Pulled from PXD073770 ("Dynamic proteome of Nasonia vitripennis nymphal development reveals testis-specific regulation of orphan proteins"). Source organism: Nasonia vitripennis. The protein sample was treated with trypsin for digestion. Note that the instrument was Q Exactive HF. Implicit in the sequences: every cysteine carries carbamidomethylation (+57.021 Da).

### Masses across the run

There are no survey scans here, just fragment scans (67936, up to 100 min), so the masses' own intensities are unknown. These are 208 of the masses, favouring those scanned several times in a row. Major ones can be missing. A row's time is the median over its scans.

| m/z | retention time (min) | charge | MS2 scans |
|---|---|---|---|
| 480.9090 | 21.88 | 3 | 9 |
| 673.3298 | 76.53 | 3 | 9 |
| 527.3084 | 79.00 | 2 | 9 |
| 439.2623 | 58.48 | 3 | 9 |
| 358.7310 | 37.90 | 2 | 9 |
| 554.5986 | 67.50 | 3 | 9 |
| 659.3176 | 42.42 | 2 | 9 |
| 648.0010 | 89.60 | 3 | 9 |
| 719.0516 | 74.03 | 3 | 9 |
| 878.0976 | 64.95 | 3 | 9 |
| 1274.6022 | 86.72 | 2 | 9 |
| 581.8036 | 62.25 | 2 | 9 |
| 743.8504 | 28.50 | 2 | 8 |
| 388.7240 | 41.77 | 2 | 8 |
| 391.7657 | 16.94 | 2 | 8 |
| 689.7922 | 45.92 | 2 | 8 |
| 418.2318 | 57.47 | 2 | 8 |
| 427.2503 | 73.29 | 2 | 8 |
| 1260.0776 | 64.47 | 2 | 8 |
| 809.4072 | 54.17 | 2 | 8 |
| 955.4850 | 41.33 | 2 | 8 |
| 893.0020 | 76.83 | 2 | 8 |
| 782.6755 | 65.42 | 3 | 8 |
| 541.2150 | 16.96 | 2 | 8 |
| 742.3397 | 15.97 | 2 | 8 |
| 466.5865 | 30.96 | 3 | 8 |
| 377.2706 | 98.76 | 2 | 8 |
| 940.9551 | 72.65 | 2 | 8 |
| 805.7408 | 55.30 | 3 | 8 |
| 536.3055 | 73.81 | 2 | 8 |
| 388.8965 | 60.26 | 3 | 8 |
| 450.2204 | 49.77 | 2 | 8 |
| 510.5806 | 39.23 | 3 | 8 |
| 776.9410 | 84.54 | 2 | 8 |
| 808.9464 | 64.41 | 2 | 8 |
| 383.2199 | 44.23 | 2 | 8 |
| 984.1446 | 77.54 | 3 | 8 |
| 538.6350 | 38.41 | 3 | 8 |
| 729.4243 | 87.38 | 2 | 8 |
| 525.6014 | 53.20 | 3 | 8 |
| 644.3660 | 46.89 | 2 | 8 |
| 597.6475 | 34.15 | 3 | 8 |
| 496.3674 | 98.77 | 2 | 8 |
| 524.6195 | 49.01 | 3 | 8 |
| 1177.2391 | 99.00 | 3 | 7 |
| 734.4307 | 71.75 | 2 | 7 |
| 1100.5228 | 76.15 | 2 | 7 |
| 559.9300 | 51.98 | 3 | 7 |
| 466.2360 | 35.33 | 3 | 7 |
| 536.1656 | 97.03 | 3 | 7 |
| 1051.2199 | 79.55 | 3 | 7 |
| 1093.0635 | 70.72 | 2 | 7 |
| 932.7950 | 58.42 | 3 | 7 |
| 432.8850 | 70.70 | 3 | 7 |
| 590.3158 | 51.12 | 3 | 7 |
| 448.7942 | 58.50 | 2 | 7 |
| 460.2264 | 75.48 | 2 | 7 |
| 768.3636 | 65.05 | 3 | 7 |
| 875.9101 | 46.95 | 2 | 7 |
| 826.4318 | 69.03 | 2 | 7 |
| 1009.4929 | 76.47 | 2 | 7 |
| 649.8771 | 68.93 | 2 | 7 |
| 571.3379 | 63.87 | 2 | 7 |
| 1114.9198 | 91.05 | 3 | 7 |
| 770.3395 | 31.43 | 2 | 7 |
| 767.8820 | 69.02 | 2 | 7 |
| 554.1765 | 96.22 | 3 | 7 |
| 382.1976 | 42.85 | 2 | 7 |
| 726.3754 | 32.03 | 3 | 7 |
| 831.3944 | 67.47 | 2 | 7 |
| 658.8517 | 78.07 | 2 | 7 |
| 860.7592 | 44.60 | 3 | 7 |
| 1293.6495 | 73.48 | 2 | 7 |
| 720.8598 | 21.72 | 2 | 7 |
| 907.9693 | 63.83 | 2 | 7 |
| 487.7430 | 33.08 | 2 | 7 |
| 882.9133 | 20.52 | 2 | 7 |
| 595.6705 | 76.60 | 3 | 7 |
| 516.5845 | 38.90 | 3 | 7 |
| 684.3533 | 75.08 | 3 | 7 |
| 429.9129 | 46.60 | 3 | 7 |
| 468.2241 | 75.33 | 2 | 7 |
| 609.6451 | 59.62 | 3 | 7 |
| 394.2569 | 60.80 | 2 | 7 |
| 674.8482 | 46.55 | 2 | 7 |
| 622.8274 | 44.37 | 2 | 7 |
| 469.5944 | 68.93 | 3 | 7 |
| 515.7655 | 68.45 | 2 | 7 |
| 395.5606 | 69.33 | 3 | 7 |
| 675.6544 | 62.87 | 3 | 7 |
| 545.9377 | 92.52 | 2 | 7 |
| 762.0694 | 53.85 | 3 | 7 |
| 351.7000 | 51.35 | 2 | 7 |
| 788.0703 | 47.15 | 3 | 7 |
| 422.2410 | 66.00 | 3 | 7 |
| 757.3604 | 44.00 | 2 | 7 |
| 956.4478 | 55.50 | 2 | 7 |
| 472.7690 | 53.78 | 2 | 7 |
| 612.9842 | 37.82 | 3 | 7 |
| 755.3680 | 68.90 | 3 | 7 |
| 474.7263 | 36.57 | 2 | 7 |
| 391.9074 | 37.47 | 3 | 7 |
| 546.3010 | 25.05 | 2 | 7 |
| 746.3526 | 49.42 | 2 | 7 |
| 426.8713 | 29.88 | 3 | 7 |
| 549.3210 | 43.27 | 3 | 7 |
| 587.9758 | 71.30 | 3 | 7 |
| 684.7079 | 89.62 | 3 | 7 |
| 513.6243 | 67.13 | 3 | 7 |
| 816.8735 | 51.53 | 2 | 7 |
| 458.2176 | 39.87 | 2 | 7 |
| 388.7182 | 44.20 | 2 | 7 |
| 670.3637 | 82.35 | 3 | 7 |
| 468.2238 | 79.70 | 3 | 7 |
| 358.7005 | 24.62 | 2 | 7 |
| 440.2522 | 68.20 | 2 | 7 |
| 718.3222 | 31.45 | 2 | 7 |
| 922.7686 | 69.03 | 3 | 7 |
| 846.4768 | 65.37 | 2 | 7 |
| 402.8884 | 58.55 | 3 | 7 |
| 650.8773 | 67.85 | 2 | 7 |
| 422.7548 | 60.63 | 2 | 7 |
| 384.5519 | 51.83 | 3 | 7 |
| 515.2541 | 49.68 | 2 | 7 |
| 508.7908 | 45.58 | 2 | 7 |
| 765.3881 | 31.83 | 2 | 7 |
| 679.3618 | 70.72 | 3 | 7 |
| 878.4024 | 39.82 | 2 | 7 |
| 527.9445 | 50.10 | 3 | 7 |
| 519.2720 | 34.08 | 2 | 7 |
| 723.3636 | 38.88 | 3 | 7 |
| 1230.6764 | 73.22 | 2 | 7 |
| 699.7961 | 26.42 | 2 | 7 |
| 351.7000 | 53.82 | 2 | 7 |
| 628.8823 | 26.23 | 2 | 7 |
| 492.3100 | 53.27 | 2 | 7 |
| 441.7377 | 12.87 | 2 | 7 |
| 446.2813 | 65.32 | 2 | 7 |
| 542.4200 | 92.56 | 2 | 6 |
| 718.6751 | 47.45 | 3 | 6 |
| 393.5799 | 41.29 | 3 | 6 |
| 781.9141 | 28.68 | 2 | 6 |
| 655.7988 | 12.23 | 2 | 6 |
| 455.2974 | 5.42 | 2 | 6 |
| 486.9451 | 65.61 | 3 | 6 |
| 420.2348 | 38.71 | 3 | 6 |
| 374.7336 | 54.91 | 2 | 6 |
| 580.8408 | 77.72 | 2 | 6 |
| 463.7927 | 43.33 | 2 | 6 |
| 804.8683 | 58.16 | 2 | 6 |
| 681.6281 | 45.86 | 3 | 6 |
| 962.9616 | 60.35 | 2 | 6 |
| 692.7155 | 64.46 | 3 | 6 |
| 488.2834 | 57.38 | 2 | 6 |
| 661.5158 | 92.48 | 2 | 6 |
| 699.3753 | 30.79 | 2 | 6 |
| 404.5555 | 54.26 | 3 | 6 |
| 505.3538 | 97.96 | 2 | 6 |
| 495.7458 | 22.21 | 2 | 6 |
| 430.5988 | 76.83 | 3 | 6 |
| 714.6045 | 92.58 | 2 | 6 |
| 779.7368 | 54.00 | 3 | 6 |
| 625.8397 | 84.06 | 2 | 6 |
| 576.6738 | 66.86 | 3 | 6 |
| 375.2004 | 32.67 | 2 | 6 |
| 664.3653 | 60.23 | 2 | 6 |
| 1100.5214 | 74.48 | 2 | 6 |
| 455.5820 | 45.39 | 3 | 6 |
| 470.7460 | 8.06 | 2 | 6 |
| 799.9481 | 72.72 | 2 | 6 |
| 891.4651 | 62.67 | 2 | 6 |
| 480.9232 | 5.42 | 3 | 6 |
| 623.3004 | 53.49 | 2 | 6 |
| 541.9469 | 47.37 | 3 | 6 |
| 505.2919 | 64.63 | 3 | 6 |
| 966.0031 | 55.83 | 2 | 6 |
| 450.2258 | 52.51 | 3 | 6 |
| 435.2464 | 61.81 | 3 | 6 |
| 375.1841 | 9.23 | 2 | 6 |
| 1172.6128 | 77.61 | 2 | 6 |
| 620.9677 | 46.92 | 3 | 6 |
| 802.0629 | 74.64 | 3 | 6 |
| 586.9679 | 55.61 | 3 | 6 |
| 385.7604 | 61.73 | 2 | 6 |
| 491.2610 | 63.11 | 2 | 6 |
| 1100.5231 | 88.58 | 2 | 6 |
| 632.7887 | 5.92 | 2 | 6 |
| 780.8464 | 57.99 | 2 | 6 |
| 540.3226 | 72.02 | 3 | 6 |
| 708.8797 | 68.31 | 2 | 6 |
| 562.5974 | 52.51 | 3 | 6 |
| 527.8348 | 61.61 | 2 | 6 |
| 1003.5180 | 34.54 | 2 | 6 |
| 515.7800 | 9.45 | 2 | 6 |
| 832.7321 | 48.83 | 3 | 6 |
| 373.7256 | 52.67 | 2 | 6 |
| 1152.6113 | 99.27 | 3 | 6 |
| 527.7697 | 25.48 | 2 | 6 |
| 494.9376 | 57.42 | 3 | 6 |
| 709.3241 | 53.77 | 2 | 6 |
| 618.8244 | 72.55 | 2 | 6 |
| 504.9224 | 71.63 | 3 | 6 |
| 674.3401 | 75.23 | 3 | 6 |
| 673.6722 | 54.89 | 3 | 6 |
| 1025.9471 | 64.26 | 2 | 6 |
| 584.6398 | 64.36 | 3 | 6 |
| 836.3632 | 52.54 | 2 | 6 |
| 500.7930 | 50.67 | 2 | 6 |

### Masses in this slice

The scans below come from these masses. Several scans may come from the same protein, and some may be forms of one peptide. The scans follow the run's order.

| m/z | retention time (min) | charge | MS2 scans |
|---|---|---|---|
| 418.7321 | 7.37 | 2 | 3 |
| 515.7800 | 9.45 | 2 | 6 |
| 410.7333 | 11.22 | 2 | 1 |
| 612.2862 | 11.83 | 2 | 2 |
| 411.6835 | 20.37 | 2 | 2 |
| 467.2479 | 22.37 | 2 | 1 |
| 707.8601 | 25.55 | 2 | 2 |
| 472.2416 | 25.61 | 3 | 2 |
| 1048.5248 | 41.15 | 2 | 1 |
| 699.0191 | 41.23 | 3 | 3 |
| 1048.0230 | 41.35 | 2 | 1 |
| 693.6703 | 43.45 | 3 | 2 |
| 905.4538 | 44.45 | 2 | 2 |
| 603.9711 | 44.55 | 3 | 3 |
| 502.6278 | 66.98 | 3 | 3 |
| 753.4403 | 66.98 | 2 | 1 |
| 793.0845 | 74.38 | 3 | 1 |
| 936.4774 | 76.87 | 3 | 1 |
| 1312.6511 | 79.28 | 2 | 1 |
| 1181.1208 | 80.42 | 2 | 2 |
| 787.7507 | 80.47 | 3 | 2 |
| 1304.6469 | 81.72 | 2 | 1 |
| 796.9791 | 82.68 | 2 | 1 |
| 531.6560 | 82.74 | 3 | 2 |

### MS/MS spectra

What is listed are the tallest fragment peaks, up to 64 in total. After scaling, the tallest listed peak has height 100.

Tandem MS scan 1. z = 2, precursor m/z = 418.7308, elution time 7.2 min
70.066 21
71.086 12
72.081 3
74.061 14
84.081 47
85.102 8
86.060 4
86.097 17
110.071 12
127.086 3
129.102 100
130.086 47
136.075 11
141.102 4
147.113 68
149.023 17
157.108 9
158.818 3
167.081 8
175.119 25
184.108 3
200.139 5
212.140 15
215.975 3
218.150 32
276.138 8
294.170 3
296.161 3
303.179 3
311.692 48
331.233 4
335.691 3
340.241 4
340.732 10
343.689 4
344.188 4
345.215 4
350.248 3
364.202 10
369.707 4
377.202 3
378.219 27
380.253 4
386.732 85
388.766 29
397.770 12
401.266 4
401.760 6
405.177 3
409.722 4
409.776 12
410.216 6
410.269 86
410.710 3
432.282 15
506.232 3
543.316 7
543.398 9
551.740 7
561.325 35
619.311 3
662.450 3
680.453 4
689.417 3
Interpreted peaks:
Imm-T: 74.061
Imm-K-NH3: 84.081
Imm-L/I: 86.097
y1-H2O: 129.102
y1-NH3: 130.086
y1: 147.113
y2-H2O: 200.139
b2-CH4SO: 212.140
y2: 218.150
b2: 276.138
y3: 331.233
y6++: 345.215
p-CH4SO++: 386.732
b3: 405.177
p-H2O++: 409.722
p-NH3++: 410.216
y4: 432.282
b4: 506.232
y5-H2O: 543.316
y5: 561.325
b5: 619.311
y6: 689.417
Candidate: M[Oxidation]KETLAK, probability 99%
From: Heat shock 70 kDa protein cognate 5 (A0A7M7LL53)

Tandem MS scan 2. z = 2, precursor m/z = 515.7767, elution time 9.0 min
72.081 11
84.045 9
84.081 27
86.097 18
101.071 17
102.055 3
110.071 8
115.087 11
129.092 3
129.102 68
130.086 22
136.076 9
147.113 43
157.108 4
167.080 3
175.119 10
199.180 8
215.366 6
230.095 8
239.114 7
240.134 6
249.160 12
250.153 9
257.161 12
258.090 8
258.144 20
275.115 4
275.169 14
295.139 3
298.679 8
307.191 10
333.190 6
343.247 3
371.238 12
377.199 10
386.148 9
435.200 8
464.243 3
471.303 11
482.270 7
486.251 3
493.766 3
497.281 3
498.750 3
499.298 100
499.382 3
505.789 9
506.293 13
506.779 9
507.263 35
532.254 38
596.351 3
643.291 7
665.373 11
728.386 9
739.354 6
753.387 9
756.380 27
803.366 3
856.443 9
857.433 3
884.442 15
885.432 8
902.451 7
Interpreted peaks:
Imm-Q-NH3: 84.045
Imm-K-NH3: 84.081
Imm-L/I: 86.097
Imm-Q: 101.071
y1-H2O: 129.102
y1-NH3: 130.086
y1: 147.113
int. PC-CO: 230.095
b4++: 250.153
y2-H2O: 257.161
int. PC: 258.090
y2-NH3: 258.144
y2: 275.169
b5++: 298.679
a3: 343.247
b3: 371.238
int. QPC: 386.148
y3: 435.200
a4: 471.303
b4-NH3: 482.270
b4: 499.298
p-NH3++: 507.263
y4: 532.254
b5: 596.351
y5-NH3: 643.291
a6: 728.386
b6-NH3: 739.354
b6: 756.380
a7: 856.443
b7: 884.442
Candidate: RTIQPCQK, probability 99%
From: Heat shock 70 kDa protein cognate 5 (A0A7M7LL53)

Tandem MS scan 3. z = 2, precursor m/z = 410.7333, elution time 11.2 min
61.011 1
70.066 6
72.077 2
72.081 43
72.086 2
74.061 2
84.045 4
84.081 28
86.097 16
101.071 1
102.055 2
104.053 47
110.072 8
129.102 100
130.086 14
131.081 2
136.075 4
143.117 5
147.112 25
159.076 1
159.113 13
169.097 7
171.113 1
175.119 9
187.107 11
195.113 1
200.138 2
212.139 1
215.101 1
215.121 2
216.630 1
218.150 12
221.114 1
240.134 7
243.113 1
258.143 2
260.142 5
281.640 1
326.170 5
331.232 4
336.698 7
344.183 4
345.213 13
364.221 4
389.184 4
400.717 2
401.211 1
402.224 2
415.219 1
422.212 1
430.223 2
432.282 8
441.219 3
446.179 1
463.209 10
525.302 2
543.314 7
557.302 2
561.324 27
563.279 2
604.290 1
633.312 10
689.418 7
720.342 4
Compared with scan 1, this peptide measures about 16.00 Da lighter. Recurring here: scan 1's y1, y2, y3, y4, y5, y6 and y6++. Moved by the same mass: that scan's b2 to 260.142, b3 to 389.184.
Interpreted peaks:
Imm-T: 74.061
Imm-E-H2O: 84.045
Imm-K-NH3: 84.081
Imm-L/I: 86.097
Imm-E: 102.055
Imm-M: 104.053
y1-H2O: 129.102
y1-NH3: 130.086
y1: 147.112
y2-H2O: 200.138
y2: 218.150
b2-NH3: 243.113
b2: 260.142
int. ETL-H2O: 326.170
y3: 331.232
y6-NH3++: 336.698
int. ETL: 344.183
y6++: 345.213
b3: 389.184
p-NH3++: 402.224
int. ETLA: 415.219
y4: 432.282
y5-H2O: 543.314
y5: 561.324
y6: 689.418
Candidate: MKETLAK, probability 99%
From: Heat shock 70 kDa protein cognate 5 (A0A7M7LL53)

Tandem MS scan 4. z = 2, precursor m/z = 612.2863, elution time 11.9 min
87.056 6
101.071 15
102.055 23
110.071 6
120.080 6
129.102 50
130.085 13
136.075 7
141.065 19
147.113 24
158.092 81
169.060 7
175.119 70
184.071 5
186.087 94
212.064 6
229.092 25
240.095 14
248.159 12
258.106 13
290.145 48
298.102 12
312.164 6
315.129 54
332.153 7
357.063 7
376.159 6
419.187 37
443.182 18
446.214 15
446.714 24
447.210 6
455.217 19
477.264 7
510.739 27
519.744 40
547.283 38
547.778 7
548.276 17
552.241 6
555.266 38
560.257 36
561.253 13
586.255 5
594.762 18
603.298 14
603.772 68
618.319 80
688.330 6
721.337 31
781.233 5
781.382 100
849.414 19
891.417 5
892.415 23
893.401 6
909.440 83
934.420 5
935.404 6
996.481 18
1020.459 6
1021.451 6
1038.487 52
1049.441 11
Interpreted peaks:
a1: 87.056
Imm-Q: 101.071
Imm-E: 102.055
Imm-Y: 136.075
a2: 158.092
b2-NH3: 169.060
y1: 175.119
b2: 186.087
int. EQ-H2O: 240.095
int. EQ: 258.106
y2: 290.145
b3-NH3: 298.102
b3: 315.129
y3: 419.187
b4: 443.182
y7-H2O++: 446.214
y7-NH3++: 446.714
y8-H2O++: 510.739
y8++: 519.744
y4: 547.283
y9++: 555.266
p-NH3++: 603.772
y5: 618.319
y6: 781.382
y7-NH3: 892.415
y7: 909.440
b8: 934.420
y8-NH3: 1021.451
y8: 1038.487
b9: 1049.441
Candidate: NAEQYAKEDR, probability 99%
From: Heat shock 70 kDa protein cognate 5 (A0A7M7LL53)

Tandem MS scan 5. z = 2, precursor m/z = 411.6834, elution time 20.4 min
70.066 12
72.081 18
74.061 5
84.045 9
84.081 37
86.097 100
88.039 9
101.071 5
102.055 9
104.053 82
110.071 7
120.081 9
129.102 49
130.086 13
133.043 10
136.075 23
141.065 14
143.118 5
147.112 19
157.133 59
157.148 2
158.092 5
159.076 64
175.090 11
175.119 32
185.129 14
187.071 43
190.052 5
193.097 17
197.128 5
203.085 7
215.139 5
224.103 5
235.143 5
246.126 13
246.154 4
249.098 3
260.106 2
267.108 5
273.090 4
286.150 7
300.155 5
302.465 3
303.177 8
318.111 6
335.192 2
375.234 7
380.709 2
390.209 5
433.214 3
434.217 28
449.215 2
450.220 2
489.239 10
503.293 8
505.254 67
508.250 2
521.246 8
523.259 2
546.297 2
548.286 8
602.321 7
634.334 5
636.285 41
Interpreted peaks:
Imm-Q-NH3: 84.045
a1: 88.039
Imm-Q: 101.071
Imm-M: 104.053
y1-NH3: 158.092
a2: 159.076
y1: 175.119
b2: 187.071
y2-NH3: 286.150
y2: 303.177
b3: 318.111
y3: 434.217
y4: 505.254
Candidate: DAMAMQR, probability 99%
From: Heat shock 70 kDa protein cognate 5 (A0A7M7LL53)

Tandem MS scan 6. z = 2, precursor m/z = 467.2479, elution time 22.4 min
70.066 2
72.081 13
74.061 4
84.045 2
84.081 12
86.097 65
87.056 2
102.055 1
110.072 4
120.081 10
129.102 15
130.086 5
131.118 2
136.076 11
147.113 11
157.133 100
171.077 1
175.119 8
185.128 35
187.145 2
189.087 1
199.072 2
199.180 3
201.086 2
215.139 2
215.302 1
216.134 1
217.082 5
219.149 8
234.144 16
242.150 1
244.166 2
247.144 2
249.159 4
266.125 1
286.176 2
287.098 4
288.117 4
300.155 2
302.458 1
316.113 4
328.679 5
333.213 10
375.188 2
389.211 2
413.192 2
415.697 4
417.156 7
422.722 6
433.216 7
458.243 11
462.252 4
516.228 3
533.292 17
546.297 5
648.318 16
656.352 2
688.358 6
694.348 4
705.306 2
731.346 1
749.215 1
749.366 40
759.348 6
Interpreted peaks:
Imm-V: 72.081
Imm-T: 74.061
Imm-E-H2O: 84.045
Imm-K-NH3: 84.081
Imm-L/I: 86.097
Imm-E: 102.055
y1-H2O: 129.102
y1-NH3: 130.086
y1: 147.113
a2: 157.133
b2: 185.128
int. LT-CO: 187.145
int. TD-CO: 189.087
int. TD-H2O: 199.072
int. AE: 201.086
int. LT: 215.139
y2-H2O: 216.134
int. TD: 217.082
y2: 234.144
b3: 286.176
int. TDA: 288.117
int. AEV: 300.155
int. DAE: 316.113
y3: 333.213
y7++: 375.188
y8-H2O++: 422.722
p-H2O++: 458.243
y4: 462.252
y5: 533.292
y6: 648.318
y7: 749.366
Candidate: ALTDAEVSK, probability 99%
From: Heat shock 70 kDa protein cognate 5 (A0A7M7LL53)

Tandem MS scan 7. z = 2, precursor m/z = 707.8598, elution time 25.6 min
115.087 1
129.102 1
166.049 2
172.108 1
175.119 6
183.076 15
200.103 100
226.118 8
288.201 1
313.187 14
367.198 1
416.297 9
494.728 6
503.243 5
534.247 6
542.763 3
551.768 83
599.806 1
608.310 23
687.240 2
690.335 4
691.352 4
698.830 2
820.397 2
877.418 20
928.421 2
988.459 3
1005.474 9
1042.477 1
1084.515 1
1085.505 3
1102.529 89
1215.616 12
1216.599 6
Interpreted peaks:
a2: 172.108
y1: 175.119
b2-NH3: 183.076
b2: 200.103
int. PQ: 226.118
y2: 288.201
b3: 313.187
y3: 416.297
y8-NH3++: 494.728
y8++: 503.243
y9-H2O++: 542.763
y9++: 551.768
y10++: 608.310
int. PQGECD: 687.240
y5: 691.352
y6: 820.397
y7: 877.418
y8: 1005.474
y9-H2O: 1084.515
y9-NH3: 1085.505
y9: 1102.529
y10: 1215.616
Candidate: AQLPQGECDKLR, probability 99%
From: Heat shock 70 kDa protein cognate 5 (A0A7M7LL53)

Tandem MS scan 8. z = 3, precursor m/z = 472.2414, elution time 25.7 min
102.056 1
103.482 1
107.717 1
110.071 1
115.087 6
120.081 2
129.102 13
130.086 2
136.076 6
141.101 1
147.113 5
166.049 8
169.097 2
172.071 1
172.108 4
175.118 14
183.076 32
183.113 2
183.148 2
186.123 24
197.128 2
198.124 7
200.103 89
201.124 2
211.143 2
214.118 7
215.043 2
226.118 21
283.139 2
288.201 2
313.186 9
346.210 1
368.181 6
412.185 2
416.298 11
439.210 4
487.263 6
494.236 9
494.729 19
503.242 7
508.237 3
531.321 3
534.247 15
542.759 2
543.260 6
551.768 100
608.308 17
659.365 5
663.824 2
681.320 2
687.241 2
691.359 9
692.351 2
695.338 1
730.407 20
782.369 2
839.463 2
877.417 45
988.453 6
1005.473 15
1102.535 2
Same neutral mass as scan 7, at another charge and at about the same time. Recurring here: that scan's y3, y5, y7, y8, y8++, y9, y9++ and y10++.
Interpreted peaks:
Imm-E: 102.056
a2: 172.108
y1: 175.118
b2-NH3: 183.076
int. LP-CO: 183.148
int. PQ-CO: 198.124
b2: 200.103
int. LP: 211.143
int. PQ: 226.118
int. PQG: 283.139
y2: 288.201
b3: 313.186
y9+++: 368.181
y3: 416.298
y7++: 439.210
y8-H2O++: 494.236
y8-NH3++: 494.729
y8++: 503.242
y4: 531.321
y9-H2O++: 542.759
y9-NH3++: 543.260
y9++: 551.768
y10++: 608.308
y11-NH3++: 663.824
int. PQGECD: 687.241
y5: 691.359
y7: 877.417
y8-NH3: 988.453
y8: 1005.473
y9: 1102.535
Candidate: AQLPQGECDKLR, probability 99%
From: Heat shock 70 kDa protein cognate 5 (A0A7M7LL53)

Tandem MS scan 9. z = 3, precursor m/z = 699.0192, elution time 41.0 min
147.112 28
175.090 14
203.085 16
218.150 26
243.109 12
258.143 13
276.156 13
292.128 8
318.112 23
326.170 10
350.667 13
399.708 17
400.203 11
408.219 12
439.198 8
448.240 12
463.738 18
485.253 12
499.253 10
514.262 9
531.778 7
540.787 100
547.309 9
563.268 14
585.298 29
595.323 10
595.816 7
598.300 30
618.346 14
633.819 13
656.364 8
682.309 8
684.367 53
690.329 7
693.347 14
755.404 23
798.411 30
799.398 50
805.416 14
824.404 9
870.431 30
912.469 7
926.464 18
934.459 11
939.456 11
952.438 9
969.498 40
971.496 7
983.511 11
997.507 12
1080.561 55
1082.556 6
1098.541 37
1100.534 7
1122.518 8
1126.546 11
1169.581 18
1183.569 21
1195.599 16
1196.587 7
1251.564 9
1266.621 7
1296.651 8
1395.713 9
Interpreted peaks:
y1: 147.112
y2: 218.150
int. NQ: 243.109
y6++: 350.667
b7++: 399.708
y7++: 400.203
y4: 448.240
b8++: 463.738
y9++: 485.253
b9++: 499.253
b4: 514.262
y5: 563.268
b5: 585.298
y6-H2O: 682.309
b6: 684.367
p-NH3+++: 693.347
b7: 798.411
y7: 799.398
b15++: 824.404
y8: 912.469
b8: 926.464
b17++: 939.456
y9: 969.498
y18++: 983.511
b9: 997.507
y10: 1098.541
b10: 1126.546
y11: 1169.581
b11: 1183.569
b12: 1296.651
b13: 1395.713
Candidate: ERVEAVNQAEGIVHDTEAK, probability 99%
From: Heat shock 70 kDa protein cognate 5 (A0A7M7LL53)

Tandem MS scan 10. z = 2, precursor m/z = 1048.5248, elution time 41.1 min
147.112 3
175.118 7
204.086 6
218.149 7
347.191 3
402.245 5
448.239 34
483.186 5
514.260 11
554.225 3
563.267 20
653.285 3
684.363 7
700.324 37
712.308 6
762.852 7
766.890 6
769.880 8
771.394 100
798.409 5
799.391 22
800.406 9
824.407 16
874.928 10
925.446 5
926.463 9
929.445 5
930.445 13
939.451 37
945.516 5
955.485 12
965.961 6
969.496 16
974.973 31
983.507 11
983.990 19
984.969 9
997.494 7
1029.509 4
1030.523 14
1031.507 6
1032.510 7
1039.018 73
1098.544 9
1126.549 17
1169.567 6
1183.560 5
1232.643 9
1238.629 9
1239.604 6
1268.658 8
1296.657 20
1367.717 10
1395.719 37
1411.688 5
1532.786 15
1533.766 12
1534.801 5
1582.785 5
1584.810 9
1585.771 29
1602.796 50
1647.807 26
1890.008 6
Interpreted peaks:
y1: 147.112
y2: 218.149
y3: 347.191
y4: 448.239
b4: 514.260
y5: 563.267
b6: 684.363
y6: 700.324
b14++: 766.890
b7: 798.409
y7: 799.391
b15++: 824.407
b16++: 874.928
b8: 926.463
b17-H2O++: 930.445
b17++: 939.451
b18-H2O++: 965.961
y9: 969.496
b18++: 974.973
y18++: 983.507
b9: 997.494
p-H2O++: 1039.018
y10: 1098.544
b10: 1126.549
y11: 1169.567
b11: 1183.560
a12: 1268.658
b12: 1296.657
a13: 1367.717
b13: 1395.719
y13: 1411.688
b14: 1532.786
b15: 1647.807
Candidate: ERVEAVNQAEGIVHDTEAK with an M+1 precursor, probability 99%
From: Heat shock 70 kDa protein cognate 5 (A0A7M7LL53)

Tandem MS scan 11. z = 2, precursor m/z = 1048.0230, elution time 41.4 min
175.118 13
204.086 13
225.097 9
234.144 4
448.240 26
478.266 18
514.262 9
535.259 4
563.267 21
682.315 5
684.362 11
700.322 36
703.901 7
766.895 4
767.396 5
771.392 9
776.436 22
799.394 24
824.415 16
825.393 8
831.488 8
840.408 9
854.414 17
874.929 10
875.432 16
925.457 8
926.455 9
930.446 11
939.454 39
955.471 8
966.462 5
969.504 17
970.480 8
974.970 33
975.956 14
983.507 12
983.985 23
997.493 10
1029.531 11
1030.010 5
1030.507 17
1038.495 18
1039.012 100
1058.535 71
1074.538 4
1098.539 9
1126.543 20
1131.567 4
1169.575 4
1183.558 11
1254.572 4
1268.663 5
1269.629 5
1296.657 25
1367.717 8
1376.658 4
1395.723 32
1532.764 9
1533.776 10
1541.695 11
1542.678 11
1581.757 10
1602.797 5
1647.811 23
The same neutral mass as scan 9, in a different charge state and at about the same time. The peaks in common include scan 9's b17++, y4, y5, y7, y9, y10, y11 and y18++.
Interpreted peaks:
y4: 448.240
b4: 514.262
y5: 563.267
y6-H2O: 682.315
b6: 684.362
y6: 700.322
b14++: 766.895
b14++ iso1: 767.396
y7: 799.394
b15++: 824.415
b16++: 874.929
b16++ iso1: 875.432
b8: 926.455
b17-H2O++: 930.446
b17++: 939.454
b18-NH3++: 966.462
y9: 969.504
b18++: 974.970
y18++: 983.507
b9: 997.493
p-H2O++: 1039.012
y10: 1098.539
b10: 1126.543
y11: 1169.575
b11: 1183.558
a12: 1268.663
b12: 1296.657
a13: 1367.717
b13: 1395.723
b14: 1532.764
b14 iso1: 1533.776
y15: 1581.757
b15: 1647.811
Candidate: ERVEAVNQAEGIVHDTEAK, probability 99%
From: Heat shock 70 kDa protein cognate 5 (A0A7M7LL53)

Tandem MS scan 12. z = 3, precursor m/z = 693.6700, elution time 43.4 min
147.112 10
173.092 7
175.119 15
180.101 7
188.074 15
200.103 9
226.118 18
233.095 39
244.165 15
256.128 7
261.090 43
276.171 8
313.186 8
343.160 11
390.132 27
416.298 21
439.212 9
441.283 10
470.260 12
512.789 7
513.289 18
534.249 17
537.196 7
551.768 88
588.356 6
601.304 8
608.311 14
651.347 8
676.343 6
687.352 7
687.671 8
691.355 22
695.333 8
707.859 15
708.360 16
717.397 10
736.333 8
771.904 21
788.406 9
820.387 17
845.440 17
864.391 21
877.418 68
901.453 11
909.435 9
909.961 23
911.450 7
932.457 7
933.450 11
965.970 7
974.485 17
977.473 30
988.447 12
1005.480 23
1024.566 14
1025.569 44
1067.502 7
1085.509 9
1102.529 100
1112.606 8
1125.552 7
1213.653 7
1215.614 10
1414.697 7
Relative to scan 7, this peptide measures about 664.28 Da heavier. Recurring here: that scan's y3, y5, y7, y8, y9, y9++, y10 and y10++. Moved by the same mass: scan 7's b2 to 864.391 (b7 here), b3 to 977.473 (b8 here).
Interpreted peaks:
y1: 175.119
int. AQ: 200.103
int. PQ: 226.118
a2: 233.095
b2: 261.090
int. FK: 276.171
int. AQL: 313.186
b3: 390.132
y3: 416.298
y7++: 439.212
int. KAQL: 441.283
b4: 537.196
y9++: 551.768
y10++: 608.311
p-H2O+++: 687.671
y5: 691.355
y12++: 707.859
y12++ iso1: 708.360
b6: 736.333
y13++: 771.904
y14++: 845.440
b7: 864.391
y7: 877.418
y15-NH3++: 901.453
y15++: 909.961
y16-NH3++: 965.970
y16++: 974.485
b8: 977.473
y8-NH3: 988.447
y8: 1005.480
y9-NH3: 1085.509
y9: 1102.529
y10: 1215.614
y12: 1414.697
Candidate: MEEFKAQLPQGECDKLR, probability 99%
From: Heat shock 70 kDa protein cognate 5 (A0A7M7LL53)

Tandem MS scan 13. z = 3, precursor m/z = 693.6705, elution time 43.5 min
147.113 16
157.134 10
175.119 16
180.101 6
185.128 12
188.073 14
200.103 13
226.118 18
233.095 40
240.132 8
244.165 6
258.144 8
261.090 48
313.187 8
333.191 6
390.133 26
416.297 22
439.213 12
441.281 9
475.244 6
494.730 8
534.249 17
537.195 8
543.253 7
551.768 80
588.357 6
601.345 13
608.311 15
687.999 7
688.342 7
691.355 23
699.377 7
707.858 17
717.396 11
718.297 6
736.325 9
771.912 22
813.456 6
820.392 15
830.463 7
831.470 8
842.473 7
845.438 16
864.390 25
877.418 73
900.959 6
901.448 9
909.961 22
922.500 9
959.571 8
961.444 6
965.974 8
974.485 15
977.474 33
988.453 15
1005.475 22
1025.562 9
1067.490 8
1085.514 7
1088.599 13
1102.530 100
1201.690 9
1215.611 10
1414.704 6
The same precursor as scan 12 and at about the same time. The peaks in common include scan 12's y10, y10++, y12, y12++, y13++, y14++, y15++ and y16++.
Interpreted peaks:
y1: 175.119
int. AQ: 200.103
int. PQ: 226.118
a2: 233.095
b2: 261.090
int. AQL: 313.187
b3: 390.133
y3: 416.297
y7++: 439.213
int. KAQL: 441.281
y8-NH3++: 494.730
b4: 537.195
y9-NH3++: 543.253
y9++: 551.768
y10++: 608.311
p-NH3+++: 687.999
y5: 691.355
y12++: 707.858
b6: 736.325
y13++: 771.912
y6: 820.392
y14++: 845.438
b7: 864.390
y7: 877.418
y15-H2O++: 900.959
y15-NH3++: 901.448
y15++: 909.961
y16-NH3++: 965.974
y16++: 974.485
b8: 977.474
y8-NH3: 988.453
y8: 1005.475
y9: 1102.530
y10: 1215.611
y12: 1414.704
Candidate: MEEFKAQLPQGECDKLR, probability 99%
From: Heat shock 70 kDa protein cognate 5 (A0A7M7LL53)

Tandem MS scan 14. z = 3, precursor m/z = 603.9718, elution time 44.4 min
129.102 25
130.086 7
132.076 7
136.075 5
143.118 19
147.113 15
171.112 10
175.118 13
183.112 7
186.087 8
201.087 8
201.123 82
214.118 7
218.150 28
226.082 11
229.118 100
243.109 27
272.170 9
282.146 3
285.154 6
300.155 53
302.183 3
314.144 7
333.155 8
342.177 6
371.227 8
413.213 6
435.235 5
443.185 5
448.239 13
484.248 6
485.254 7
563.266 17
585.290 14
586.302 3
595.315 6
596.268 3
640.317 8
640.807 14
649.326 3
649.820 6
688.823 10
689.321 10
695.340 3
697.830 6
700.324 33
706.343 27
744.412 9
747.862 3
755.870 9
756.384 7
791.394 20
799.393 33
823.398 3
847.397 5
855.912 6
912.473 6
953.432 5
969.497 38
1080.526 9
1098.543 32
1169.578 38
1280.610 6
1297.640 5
Compared with scan 11, this peptide measures about 285.14 Da lighter. The peaks in common include that scan's y4, y5, y6, y7, y9, y10 and y11. Shifted by that mass: that scan's b4 to 229.118 (b2 here).
Interpreted peaks:
y1-H2O: 129.102
y1-NH3: 130.086
int. AV-CO: 143.118
y1: 147.113
int. AV: 171.112
int. EA: 201.087
a2: 201.123
int. VN: 214.118
y2: 218.150
b2: 229.118
int. NQ: 243.109
b3-H2O: 282.146
int. AVN: 285.154
b3: 300.155
int. NQA: 314.144
int. VNQ: 342.177
int. AVNQ: 413.213
int. NQAE: 443.185
y4: 448.239
y9++: 485.254
y5: 563.266
y11++: 585.290
y12-H2O++: 640.317
y12-NH3++: 640.807
y12++: 649.326
b7-NH3: 695.340
y13-NH3++: 697.830
y6: 700.324
y13++: 706.343
y14++: 755.870
y15++: 791.394
y7: 799.393
b8-H2O: 823.398
y16-NH3++: 847.397
y16++: 855.912
y8: 912.473
y9: 969.497
y10-H2O: 1080.526
y10: 1098.543
y11: 1169.578
y12-NH3: 1280.610
y12: 1297.640
Candidate: VEAVNQAEGIVHDTEAK, probability 99%
From: Heat shock 70 kDa protein cognate 5 (A0A7M7LL53)

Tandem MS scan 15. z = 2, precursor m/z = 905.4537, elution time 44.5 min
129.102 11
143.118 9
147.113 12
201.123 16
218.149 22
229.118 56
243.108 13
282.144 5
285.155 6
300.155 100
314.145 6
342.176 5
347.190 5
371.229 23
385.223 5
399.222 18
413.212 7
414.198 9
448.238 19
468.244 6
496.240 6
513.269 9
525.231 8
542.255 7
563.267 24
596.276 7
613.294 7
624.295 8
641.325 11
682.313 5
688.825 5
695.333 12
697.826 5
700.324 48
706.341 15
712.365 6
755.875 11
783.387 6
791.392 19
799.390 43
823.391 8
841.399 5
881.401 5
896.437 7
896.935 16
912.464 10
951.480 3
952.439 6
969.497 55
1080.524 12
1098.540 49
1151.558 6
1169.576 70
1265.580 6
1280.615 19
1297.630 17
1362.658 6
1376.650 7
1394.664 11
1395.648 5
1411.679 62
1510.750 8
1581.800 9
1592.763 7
The same neutral mass as scan 14, at another charge and at about the same time. Shared peaks include that scan's y8, y9, y10, y11, y12, y13++, y14++ and y15++.
Interpreted peaks:
y1-H2O: 129.102
y1: 147.113
a2: 201.123
y2: 218.149
b2: 229.118
int. NQ: 243.108
b3-H2O: 282.144
int. AVN: 285.155
b3: 300.155
int. NQA: 314.145
int. VNQ: 342.176
y3: 347.190
a4: 371.229
b4: 399.222
int. AVNQ: 413.212
int. EAVN: 414.198
y4: 448.238
b5-NH3: 496.240
b5: 513.269
y5: 563.267
b6-NH3: 624.295
b6: 641.325
y6-H2O: 682.313
b7-NH3: 695.333
y13-NH3++: 697.826
y6: 700.324
y13++: 706.341
b7: 712.365
y14++: 755.875
y15++: 791.392
y7: 799.390
b8-H2O: 823.391
b8: 841.399
b9-NH3: 881.401
p-H2O++: 896.437
p-NH3++: 896.935
y8: 912.464
y9-H2O: 951.480
y9: 969.497
y10-H2O: 1080.524
y10: 1098.540
y11-H2O: 1151.558
y11: 1169.576
y12-NH3: 1280.615
y12: 1297.630
b13: 1362.658
y13-NH3: 1394.664
y13: 1411.679
y14: 1510.750
y15: 1581.800
b15: 1592.763
Candidate: VEAVNQAEGIVHDTEAK, probability 99%
From: Heat shock 70 kDa protein cognate 5 (A0A7M7LL53)

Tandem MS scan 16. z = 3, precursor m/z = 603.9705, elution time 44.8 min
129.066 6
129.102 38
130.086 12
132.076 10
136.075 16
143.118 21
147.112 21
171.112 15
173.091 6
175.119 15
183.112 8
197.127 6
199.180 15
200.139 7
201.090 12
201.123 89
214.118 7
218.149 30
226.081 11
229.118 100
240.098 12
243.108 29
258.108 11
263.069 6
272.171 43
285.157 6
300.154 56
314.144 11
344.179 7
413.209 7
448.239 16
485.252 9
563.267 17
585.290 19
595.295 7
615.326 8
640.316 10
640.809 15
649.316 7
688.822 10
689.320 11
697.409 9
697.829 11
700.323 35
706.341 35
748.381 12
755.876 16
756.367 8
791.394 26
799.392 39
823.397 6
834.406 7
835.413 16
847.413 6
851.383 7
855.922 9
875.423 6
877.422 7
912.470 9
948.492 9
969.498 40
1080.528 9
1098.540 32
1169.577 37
Same neutral mass as scan 15, in a different charge state and at about the same time. Shared peaks include scan 15's y7, y8, y9, y10, y11, y13++, y14++ and y15++.
Interpreted peaks:
y1-H2O: 129.102
y1-NH3: 130.086
int. AV-CO: 143.118
y1: 147.112
int. AV: 171.112
y2-H2O: 200.139
a2: 201.123
int. VN: 214.118
y2: 218.149
b2: 229.118
int. AEG-H2O: 240.098
int. NQ: 243.108
int. AEG: 258.108
int. AVN: 285.157
b3: 300.154
int. NQA: 314.144
y4: 448.239
y9++: 485.252
y5: 563.267
y11++: 585.290
y12-H2O++: 640.316
y12-NH3++: 640.809
y12++: 649.316
y13-NH3++: 697.829
y6: 700.323
y13++: 706.341
y14++: 755.876
y15++: 791.394
y7: 799.392
b8-H2O: 823.397
y16++: 855.922
y8: 912.470
y9: 969.498
y10-H2O: 1080.528
y10: 1098.540
y11: 1169.577
Candidate: VEAVNQAEGIVHDTEAK, probability 99%
From: Heat shock 70 kDa protein cognate 5 (A0A7M7LL53)

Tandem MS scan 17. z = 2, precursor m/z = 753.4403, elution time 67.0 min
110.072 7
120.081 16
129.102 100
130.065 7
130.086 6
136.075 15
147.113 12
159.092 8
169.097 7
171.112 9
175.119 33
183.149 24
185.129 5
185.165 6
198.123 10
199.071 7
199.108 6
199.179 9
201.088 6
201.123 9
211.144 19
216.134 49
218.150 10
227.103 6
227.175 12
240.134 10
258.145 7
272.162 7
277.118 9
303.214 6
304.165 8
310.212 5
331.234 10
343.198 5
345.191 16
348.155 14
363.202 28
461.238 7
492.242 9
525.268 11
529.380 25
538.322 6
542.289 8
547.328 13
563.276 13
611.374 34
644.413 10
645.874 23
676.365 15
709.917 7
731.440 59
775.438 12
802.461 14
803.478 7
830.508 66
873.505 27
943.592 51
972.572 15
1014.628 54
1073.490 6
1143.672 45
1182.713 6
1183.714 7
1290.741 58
Interpreted peaks:
Imm-F: 120.081
y1: 175.119
int. AL: 185.129
b2-H2O: 198.123
b2-NH3: 199.108
int. LI-CO: 199.179
int. EA: 201.088
b2: 216.134
int. LI: 227.175
int. FE: 277.118
y2: 303.214
b3-H2O: 345.191
int. FEA: 348.155
b3: 363.202
int. FEAL: 461.238
b4: 492.242
y4: 529.380
b5: 563.276
y5: 644.413
y11++: 645.874
b6: 676.365
y12++: 709.917
y6: 731.440
b7: 775.438
y7: 830.508
y8: 943.592
y9: 1014.628
y10: 1143.672
y11: 1290.741
Candidate: SKFEALVSDLIKR, probability 99%
From: Heat shock 70 kDa protein cognate 5 (A0A7M7LL53)
Probably co-isolated: VSAVNAEGESEPLVAEQTIIAK/3 at m/z 752.40, with y1 147.113, y2 218.150, b3 258.145, y3 331.234, b6 542.289, y7 802.461, y8 873.505, y9 972.572, y11 1182.713

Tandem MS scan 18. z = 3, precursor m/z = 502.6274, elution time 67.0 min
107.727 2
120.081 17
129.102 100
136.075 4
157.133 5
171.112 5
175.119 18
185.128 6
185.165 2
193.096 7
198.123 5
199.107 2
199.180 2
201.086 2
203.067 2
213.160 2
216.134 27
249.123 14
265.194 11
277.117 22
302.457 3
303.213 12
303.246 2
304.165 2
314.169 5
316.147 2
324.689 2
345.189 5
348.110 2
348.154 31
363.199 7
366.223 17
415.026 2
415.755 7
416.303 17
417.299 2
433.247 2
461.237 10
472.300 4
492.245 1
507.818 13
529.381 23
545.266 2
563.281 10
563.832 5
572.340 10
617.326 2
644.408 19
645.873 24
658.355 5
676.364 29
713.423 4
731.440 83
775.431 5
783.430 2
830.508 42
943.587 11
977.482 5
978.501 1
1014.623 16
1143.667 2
Same neutral mass as scan 17, in a different charge state and at about the same time. Shared peaks include that scan's y4, y5, y6, y7, y8, y9, y10 and y11++.
Interpreted peaks:
Imm-F: 120.081
int. AL-CO: 157.133
y1: 175.119
int. AL: 185.128
int. LV-CO: 185.165
b2-H2O: 198.123
b2-NH3: 199.107
int. EA: 201.086
int. SD: 203.067
int. LV: 213.160
b2: 216.134
int. FE-CO: 249.123
y4++: 265.194
int. FE: 277.117
y2: 303.213
int. EAL: 314.169
int. SDL: 316.147
b3-H2O: 345.189
int. FEA: 348.154
b3: 363.199
y6++: 366.223
y7++: 415.755
int. FEAL: 461.237
y8++: 472.300
b4: 492.245
y9++: 507.818
y4: 529.381
b5-H2O: 545.266
b5: 563.281
y10++: 572.340
y5: 644.408
y11++: 645.873
b6-H2O: 658.355
b6: 676.364
y6-H2O: 713.423
y6: 731.440
b7: 775.431
y7: 830.508
y8: 943.587
y9: 1014.623
y10: 1143.667
Candidate: SKFEALVSDLIKR, probability 99%
From: Heat shock 70 kDa protein cognate 5 (A0A7M7LL53)

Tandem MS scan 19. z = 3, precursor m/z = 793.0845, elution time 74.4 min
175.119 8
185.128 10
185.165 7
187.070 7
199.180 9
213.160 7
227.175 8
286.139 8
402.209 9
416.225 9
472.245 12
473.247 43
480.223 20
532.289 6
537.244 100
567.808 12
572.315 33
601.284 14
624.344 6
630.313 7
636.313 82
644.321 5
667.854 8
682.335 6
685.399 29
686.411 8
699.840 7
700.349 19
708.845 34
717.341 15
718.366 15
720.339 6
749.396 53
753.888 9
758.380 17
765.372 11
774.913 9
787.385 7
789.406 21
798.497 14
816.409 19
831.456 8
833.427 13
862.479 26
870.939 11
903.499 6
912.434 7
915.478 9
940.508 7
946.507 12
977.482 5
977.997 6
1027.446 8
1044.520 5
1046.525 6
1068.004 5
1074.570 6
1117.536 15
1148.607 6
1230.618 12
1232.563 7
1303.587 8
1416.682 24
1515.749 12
Interpreted peaks:
y1: 175.119
b2: 185.128
int. VL-CO: 185.165
int. DA: 187.070
int. LL-CO: 199.180
int. VL: 213.160
int. LL: 227.175
int. DIG: 286.139
y4-CH4SO: 416.225
y5-CH4SO: 473.247
y4: 480.223
y5: 537.244
y6-CH4SO: 572.315
b6: 601.284
y6: 636.313
b13++: 644.321
b7-H2O: 682.335
y7-CH4SO: 685.399
b14-H2O++: 699.840
b7: 700.349
b14++: 708.845
y7: 749.396
b15++: 758.380
b8: 787.385
y8: 862.479
b9: 915.478
b19-H2O++: 940.508
y20++: 1046.525
b11: 1117.536
b12: 1230.618
b14: 1416.682
b15: 1515.749
Candidate: ALTDAEVSKSDIGEVLLVGGM[Oxidation]TR, probability 99%
From: Heat shock 70 kDa protein cognate 5 (A0A7M7LL53)

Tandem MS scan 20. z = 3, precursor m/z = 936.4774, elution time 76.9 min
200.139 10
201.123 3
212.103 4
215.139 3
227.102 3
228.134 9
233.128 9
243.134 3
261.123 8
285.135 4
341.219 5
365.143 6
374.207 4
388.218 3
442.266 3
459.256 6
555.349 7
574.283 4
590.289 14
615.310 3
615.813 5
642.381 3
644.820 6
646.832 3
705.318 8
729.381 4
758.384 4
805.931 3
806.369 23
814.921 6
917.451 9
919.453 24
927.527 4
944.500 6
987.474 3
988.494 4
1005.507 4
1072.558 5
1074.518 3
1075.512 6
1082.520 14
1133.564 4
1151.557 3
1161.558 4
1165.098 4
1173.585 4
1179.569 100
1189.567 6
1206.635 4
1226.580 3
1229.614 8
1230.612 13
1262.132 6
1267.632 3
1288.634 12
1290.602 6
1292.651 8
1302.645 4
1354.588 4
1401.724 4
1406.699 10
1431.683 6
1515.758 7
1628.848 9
Interpreted peaks:
b2: 200.139
int. LS: 201.123
int. LT: 215.139
int. IN: 228.134
int. PY-CO: 233.128
int. IE: 243.134
int. PY: 261.123
int. INL: 341.219
int. LPY: 374.207
y4: 388.218
b4: 442.266
y5: 459.256
b5: 555.349
y6: 574.283
y11++: 590.289
b6: 642.381
b12++: 644.820
y12++: 646.832
y7: 705.318
b14++: 758.384
b15-H2O++: 805.931
y8: 806.369
b15++: 814.921
y9: 919.453
b9: 944.500
y18-H2O++: 987.474
b10: 1072.558
y20-H2O++: 1074.518
y10: 1082.520
y11-H2O: 1161.558
y11: 1179.569
b12: 1288.634
y12: 1292.651
b13: 1401.724
y13: 1406.699
b14: 1515.758
b15: 1628.848
Candidate: AKIELSSSQQTDINLPYLTMDASGPK, probability 99%
From: Heat shock 70 kDa protein cognate 5 (A0A7M7LL53)

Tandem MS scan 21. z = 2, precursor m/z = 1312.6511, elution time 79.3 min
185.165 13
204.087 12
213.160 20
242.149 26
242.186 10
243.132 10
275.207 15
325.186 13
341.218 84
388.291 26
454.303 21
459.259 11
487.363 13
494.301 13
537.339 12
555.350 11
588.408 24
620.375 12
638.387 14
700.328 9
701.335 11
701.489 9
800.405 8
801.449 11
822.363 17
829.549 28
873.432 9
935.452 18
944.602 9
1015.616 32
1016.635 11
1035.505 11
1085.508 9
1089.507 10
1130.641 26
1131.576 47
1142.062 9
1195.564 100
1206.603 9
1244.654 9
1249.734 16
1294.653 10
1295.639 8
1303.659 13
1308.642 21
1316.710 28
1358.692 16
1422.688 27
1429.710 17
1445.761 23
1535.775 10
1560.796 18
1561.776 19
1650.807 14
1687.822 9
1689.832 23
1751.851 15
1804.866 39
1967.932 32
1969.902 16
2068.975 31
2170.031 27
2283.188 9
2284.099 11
Interpreted peaks:
b2: 243.132
int. NLP: 325.186
y5: 459.259
y8: 822.363
b8: 873.432
y9: 935.452
b10: 1089.507
y11: 1195.564
y12-CH4SO: 1244.654
y12: 1308.642
y13-CH4SO: 1358.692
y13: 1422.688
b13: 1429.710
y14: 1535.775
y15: 1650.807
b15: 1689.832
y16: 1751.851
Candidate: IELSSSQQTDINLPYLTM[Oxidation]DASGPK, probability 90%
From: Heat shock 70 kDa protein cognate 5 (A0A7M7LL53)
Probably co-isolated: VLQLTTYDEDEWDADQLTVLKK/2 at m/z 1312.16, with b2 213.160, y2 275.207, b3 341.218, y3 388.291, b4 454.303, y4 487.363, b5 555.350, y5 588.408, y6 701.489, y7 829.549, y9 1015.616, y10 1130.641, y12 1445.761, y13 1560.796, y15 1804.866, y16 1967.932, y17 2068.975

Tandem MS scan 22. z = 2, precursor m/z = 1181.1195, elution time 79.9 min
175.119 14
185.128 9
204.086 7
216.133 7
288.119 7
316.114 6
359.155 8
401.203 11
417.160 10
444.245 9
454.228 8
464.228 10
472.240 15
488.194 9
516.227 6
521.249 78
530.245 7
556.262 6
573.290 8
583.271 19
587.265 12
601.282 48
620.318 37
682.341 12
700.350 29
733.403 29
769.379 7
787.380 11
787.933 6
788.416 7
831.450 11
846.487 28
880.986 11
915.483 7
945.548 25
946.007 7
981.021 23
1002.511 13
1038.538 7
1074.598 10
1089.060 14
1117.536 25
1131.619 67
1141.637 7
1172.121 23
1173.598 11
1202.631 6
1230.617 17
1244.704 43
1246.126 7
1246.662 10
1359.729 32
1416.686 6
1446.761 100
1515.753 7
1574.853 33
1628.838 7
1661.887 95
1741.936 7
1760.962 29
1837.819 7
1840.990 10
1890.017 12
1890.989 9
Compared with scan 19, this peptide measures about 16.01 Da lighter. Shared peaks include that scan's b7, b8, b9, b11, b12, b14, b15 and y1. Moved by the same mass: scan 19's y4 to 464.228, y5 to 521.249, y6 to 620.318, y7 to 733.403, y8 to 846.487.
Interpreted peaks:
y1: 175.119
b2: 185.128
int. SK: 216.133
int. TDA: 288.119
int. DAE: 316.114
b4: 401.203
int. TDAE: 417.160
a5: 444.245
b5-H2O: 454.228
y4: 464.228
b5: 472.240
y5: 521.249
a6: 573.290
b6-H2O: 583.271
b6: 601.282
y6: 620.318
b7-H2O: 682.341
b7: 700.350
y7: 733.403
b8-H2O: 769.379
b8: 787.380
y15++: 787.933
y16++: 831.450
y8: 846.487
y17++: 880.986
b9: 915.483
y9: 945.548
y19++: 981.021
b10: 1002.511
y20++: 1038.538
y10: 1074.598
y21++: 1089.060
b11: 1117.536
y11: 1131.619
p-H2O++: 1172.121
a12: 1202.631
b12: 1230.617
y12: 1244.704
y13: 1359.729
b14: 1416.686
y14: 1446.761
b15: 1515.753
y15: 1574.853
b16: 1628.838
y16: 1661.887
b17: 1741.936
y17: 1760.962
b18: 1840.990
Candidate: ALTDAEVSKSDIGEVLLVGGMTR, probability 99%
From: Heat shock 70 kDa protein cognate 5 (A0A7M7LL53)

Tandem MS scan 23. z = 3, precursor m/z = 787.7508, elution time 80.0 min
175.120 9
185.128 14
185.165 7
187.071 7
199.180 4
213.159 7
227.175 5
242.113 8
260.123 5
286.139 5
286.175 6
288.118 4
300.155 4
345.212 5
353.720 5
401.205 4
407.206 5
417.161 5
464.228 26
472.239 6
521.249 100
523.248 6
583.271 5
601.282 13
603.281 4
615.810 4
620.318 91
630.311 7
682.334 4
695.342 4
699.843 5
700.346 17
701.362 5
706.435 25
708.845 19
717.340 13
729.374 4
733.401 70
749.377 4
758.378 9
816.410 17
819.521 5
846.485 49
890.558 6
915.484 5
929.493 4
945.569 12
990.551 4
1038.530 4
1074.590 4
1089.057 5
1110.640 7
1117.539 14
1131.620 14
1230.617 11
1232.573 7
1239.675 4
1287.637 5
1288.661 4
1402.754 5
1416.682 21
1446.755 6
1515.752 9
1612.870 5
Same neutral mass as scan 22, at another charge and at about the same time. Recurring here: scan 22's y6, y7, y8, y10, y11, y14, y20++ and y21++.
Interpreted peaks:
y1: 175.120
b2: 185.128
int. VL-CO: 185.165
int. DA: 187.071
int. LL-CO: 199.180
int. VL: 213.159
int. LL: 227.175
int. DIG: 286.139
b3: 286.175
int. TDA: 288.118
int. AEV: 300.155
b4: 401.205
y3: 407.206
int. TDAE: 417.161
y4: 464.228
b5: 472.239
y5: 521.249
b6-H2O: 583.271
b6: 601.282
b12++: 615.810
y6: 620.318
b7-H2O: 682.334
b14-H2O++: 699.843
b7: 700.346
b14++: 708.845
y7: 733.401
b15-H2O++: 749.377
b15++: 758.378
y8: 846.485
b9: 915.484
y20++: 1038.530
y10: 1074.590
y21++: 1089.057
b11: 1117.539
y11: 1131.620
b12: 1230.617
b13: 1287.637
b14: 1416.682
y14: 1446.755
b15: 1515.752
Candidate: ALTDAEVSKSDIGEVLLVGGMTR, probability 99%
From: Heat shock 70 kDa protein cognate 5 (A0A7M7LL53)

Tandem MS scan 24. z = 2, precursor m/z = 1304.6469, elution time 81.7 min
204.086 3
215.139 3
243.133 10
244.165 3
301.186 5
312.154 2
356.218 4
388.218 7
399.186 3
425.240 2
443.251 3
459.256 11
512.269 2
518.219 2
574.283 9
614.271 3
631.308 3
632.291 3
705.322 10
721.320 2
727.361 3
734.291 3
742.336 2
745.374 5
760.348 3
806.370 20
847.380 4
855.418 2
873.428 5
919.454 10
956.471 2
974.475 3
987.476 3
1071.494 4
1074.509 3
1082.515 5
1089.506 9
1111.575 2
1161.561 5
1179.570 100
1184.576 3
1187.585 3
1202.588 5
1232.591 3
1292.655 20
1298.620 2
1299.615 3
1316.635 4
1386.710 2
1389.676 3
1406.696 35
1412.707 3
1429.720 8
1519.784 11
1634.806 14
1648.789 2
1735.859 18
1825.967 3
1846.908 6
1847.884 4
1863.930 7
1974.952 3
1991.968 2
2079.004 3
Relative to scan 21, this peptide measures about 16.01 Da lighter. Recurring here: that scan's b2, b8, b10, b13 and y5. Moved by the same mass: that scan's y8 to 806.370, y9 to 919.454, y11 to 1179.570, y12 to 1292.655, y13 to 1406.696.
Interpreted peaks:
a2: 215.139
b2: 243.133
y2: 244.165
y3: 301.186
b3: 356.218
y4: 388.218
b4-H2O: 425.240
b4: 443.251
y5: 459.256
b5-H2O: 512.269
y6: 574.283
y7: 705.322
int. PYLTMD: 721.320
b7-H2O: 727.361
b7: 745.374
y8: 806.370
b8-H2O: 855.418
b8: 873.428
y9: 919.454
b9-H2O: 956.471
b9: 974.475
y18-H2O++: 987.476
b10-H2O: 1071.494
y20-H2O++: 1074.509
y10: 1082.515
b10: 1089.506
y11-H2O: 1161.561
y11: 1179.570
b11-H2O: 1184.576
b11: 1202.588
y12: 1292.655
b12-H2O: 1298.620
b12-NH3: 1299.615
b12: 1316.635
y13-NH3: 1389.676
y13: 1406.696
b13: 1429.720
y14: 1519.784
y15: 1634.806
y16: 1735.859
y17: 1863.930
y18-NH3: 1974.952
y18: 1991.968
y19: 2079.004
Candidate: IELSSSQQTDINLPYLTMDASGPK, probability 99%
From: Heat shock 70 kDa protein cognate 5 (A0A7M7LL53)

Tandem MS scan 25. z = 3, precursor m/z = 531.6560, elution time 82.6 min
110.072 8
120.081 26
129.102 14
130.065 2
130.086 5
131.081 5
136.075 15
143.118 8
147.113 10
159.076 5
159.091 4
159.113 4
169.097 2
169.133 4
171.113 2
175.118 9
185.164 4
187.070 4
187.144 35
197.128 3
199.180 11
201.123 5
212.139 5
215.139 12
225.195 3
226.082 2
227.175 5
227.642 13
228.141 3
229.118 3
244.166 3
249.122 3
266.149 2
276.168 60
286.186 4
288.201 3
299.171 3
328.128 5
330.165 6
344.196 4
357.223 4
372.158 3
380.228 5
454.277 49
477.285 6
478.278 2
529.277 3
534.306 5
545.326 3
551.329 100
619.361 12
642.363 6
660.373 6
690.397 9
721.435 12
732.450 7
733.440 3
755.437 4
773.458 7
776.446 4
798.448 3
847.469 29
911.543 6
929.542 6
Interpreted peaks:
Imm-F: 120.081
int. LG-CO: 143.118
int. PA: 169.097
int. LG: 171.113
int. TL-CO: 187.144
int. TL-H2O: 197.128
a2: 199.180
int. TL: 215.139
b2: 227.175
y4++: 227.642
int. FT: 249.122
int. PPA: 266.149
y5++: 276.168
y2: 286.186
int. LGQ: 299.171
y3: 357.223
y4: 454.277
y5-NH3: 534.306
y5: 551.329
b6-H2O: 642.363
b6: 660.373
y7: 721.435
b7-H2O: 755.437
b7: 773.458
b9: 929.542
Candidate: LLGQFTLVGIPPAPR[Methyl], probability 65%; alternatively something else, probability 35%
From: Heat shock 70 kDa protein cognate 5 (A0A7M7LL53), if the peptide is right

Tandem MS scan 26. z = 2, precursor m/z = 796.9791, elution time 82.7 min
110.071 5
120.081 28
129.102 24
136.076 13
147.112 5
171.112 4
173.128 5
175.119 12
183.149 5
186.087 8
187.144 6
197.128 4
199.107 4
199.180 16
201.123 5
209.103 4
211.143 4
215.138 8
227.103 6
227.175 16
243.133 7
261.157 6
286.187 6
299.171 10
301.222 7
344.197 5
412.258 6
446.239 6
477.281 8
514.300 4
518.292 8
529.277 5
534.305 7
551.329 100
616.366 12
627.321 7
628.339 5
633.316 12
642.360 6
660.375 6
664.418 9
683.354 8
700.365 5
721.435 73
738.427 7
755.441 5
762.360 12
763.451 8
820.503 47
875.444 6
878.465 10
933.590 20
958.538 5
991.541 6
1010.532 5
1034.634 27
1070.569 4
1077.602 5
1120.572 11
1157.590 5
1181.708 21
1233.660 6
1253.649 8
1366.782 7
Interpreted peaks:
Imm-F: 120.081
int. LG: 171.112
int. IP-CO: 183.149
int. GQ: 186.087
int. TL-CO: 187.144
int. TL-H2O: 197.128
a2: 199.180
int. IP: 211.143
int. TL: 215.138
b2: 227.175
y2: 286.187
int. LGQ: 299.171
b4: 412.258
int. LGQF: 446.239
y5-NH3: 534.305
y5: 551.329
b6-H2O: 642.360
b6: 660.375
y6: 664.418
y7: 721.435
b7-H2O: 755.441
y8: 820.503
y9: 933.590
y10: 1034.634
y11: 1181.708
y13: 1366.782
Candidate: LLGQFTLVGIPPAPR[Methyl], probability 65%; alternatively something else, probability 35%
From: Heat shock 70 kDa protein cognate 5 (A0A7M7LL53), if the peptide is right

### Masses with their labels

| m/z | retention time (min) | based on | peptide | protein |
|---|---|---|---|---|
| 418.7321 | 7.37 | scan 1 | M[Oxidation]KETLAK | Heat shock 70 kDa protein cognate 5 (A0A7M7LL53) |
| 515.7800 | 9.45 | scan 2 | RTIQPCQK | Heat shock 70 kDa protein cognate 5 (A0A7M7LL53) |
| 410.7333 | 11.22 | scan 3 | MKETLAK | Heat shock 70 kDa protein cognate 5 (A0A7M7LL53) |
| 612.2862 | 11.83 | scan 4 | NAEQYAKEDR | Heat shock 70 kDa protein cognate 5 (A0A7M7LL53) |
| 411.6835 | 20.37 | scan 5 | DAMAMQR | Heat shock 70 kDa protein cognate 5 (A0A7M7LL53) |
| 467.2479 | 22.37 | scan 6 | ALTDAEVSK | Heat shock 70 kDa protein cognate 5 (A0A7M7LL53) |
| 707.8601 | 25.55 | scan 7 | AQLPQGECDKLR | Heat shock 70 kDa protein cognate 5 (A0A7M7LL53) |
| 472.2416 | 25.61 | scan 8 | AQLPQGECDKLR | Heat shock 70 kDa protein cognate 5 (A0A7M7LL53) |
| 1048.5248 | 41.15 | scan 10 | ERVEAVNQAEGIVHDTEAK with an M+1 precursor | Heat shock 70 kDa protein cognate 5 (A0A7M7LL53) |
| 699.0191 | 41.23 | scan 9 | ERVEAVNQAEGIVHDTEAK | Heat shock 70 kDa protein cognate 5 (A0A7M7LL53) |
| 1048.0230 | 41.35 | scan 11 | ERVEAVNQAEGIVHDTEAK | Heat shock 70 kDa protein cognate 5 (A0A7M7LL53) |
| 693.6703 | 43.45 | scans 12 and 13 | MEEFKAQLPQGECDKLR | Heat shock 70 kDa protein cognate 5 (A0A7M7LL53) |
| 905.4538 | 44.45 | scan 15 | VEAVNQAEGIVHDTEAK | Heat shock 70 kDa protein cognate 5 (A0A7M7LL53) |
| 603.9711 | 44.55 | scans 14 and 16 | VEAVNQAEGIVHDTEAK | Heat shock 70 kDa protein cognate 5 (A0A7M7LL53) |
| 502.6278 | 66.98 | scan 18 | SKFEALVSDLIKR | Heat shock 70 kDa protein cognate 5 (A0A7M7LL53) |
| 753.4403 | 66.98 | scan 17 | SKFEALVSDLIKR | Heat shock 70 kDa protein cognate 5 (A0A7M7LL53) |
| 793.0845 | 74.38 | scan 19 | ALTDAEVSKSDIGEVLLVGGM[Oxidation]TR | Heat shock 70 kDa protein cognate 5 (A0A7M7LL53) |
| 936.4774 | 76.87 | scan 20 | AKIELSSSQQTDINLPYLTMDASGPK | Heat shock 70 kDa protein cognate 5 (A0A7M7LL53) |
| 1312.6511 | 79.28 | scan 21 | IELSSSQQTDINLPYLTM[Oxidation]DASGPK | Heat shock 70 kDa protein cognate 5 (A0A7M7LL53) |
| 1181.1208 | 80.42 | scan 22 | ALTDAEVSKSDIGEVLLVGGMTR | Heat shock 70 kDa protein cognate 5 (A0A7M7LL53) |
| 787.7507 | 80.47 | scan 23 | ALTDAEVSKSDIGEVLLVGGMTR | Heat shock 70 kDa protein cognate 5 (A0A7M7LL53) |
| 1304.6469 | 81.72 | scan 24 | IELSSSQQTDINLPYLTMDASGPK | Heat shock 70 kDa protein cognate 5 (A0A7M7LL53) |
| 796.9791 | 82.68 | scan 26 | LLGQFTLVGIPPAPR[Methyl] (uncertain) | Heat shock 70 kDa protein cognate 5 (A0A7M7LL53), if the peptide is right |
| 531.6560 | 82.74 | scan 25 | LLGQFTLVGIPPAPR[Methyl] (uncertain) | Heat shock 70 kDa protein cognate 5 (A0A7M7LL53), if the peptide is right |

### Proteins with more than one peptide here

- Scans 1, 2, 3, 4, 5, 6, 7, 8, 9, 10, 11, 12, 13, 14, 15, 16, 17, 18, 19, 20, 21, 22, 23 and 24: 13 peptides of Heat shock 70 kDa protein cognate 5 (A0A7M7LL53). These scans cover residues 306-312, 320-345, 354-396, 569-578, 582-617 and 623-629 of its 687 residues. Scans 25 and 26 may belong here too.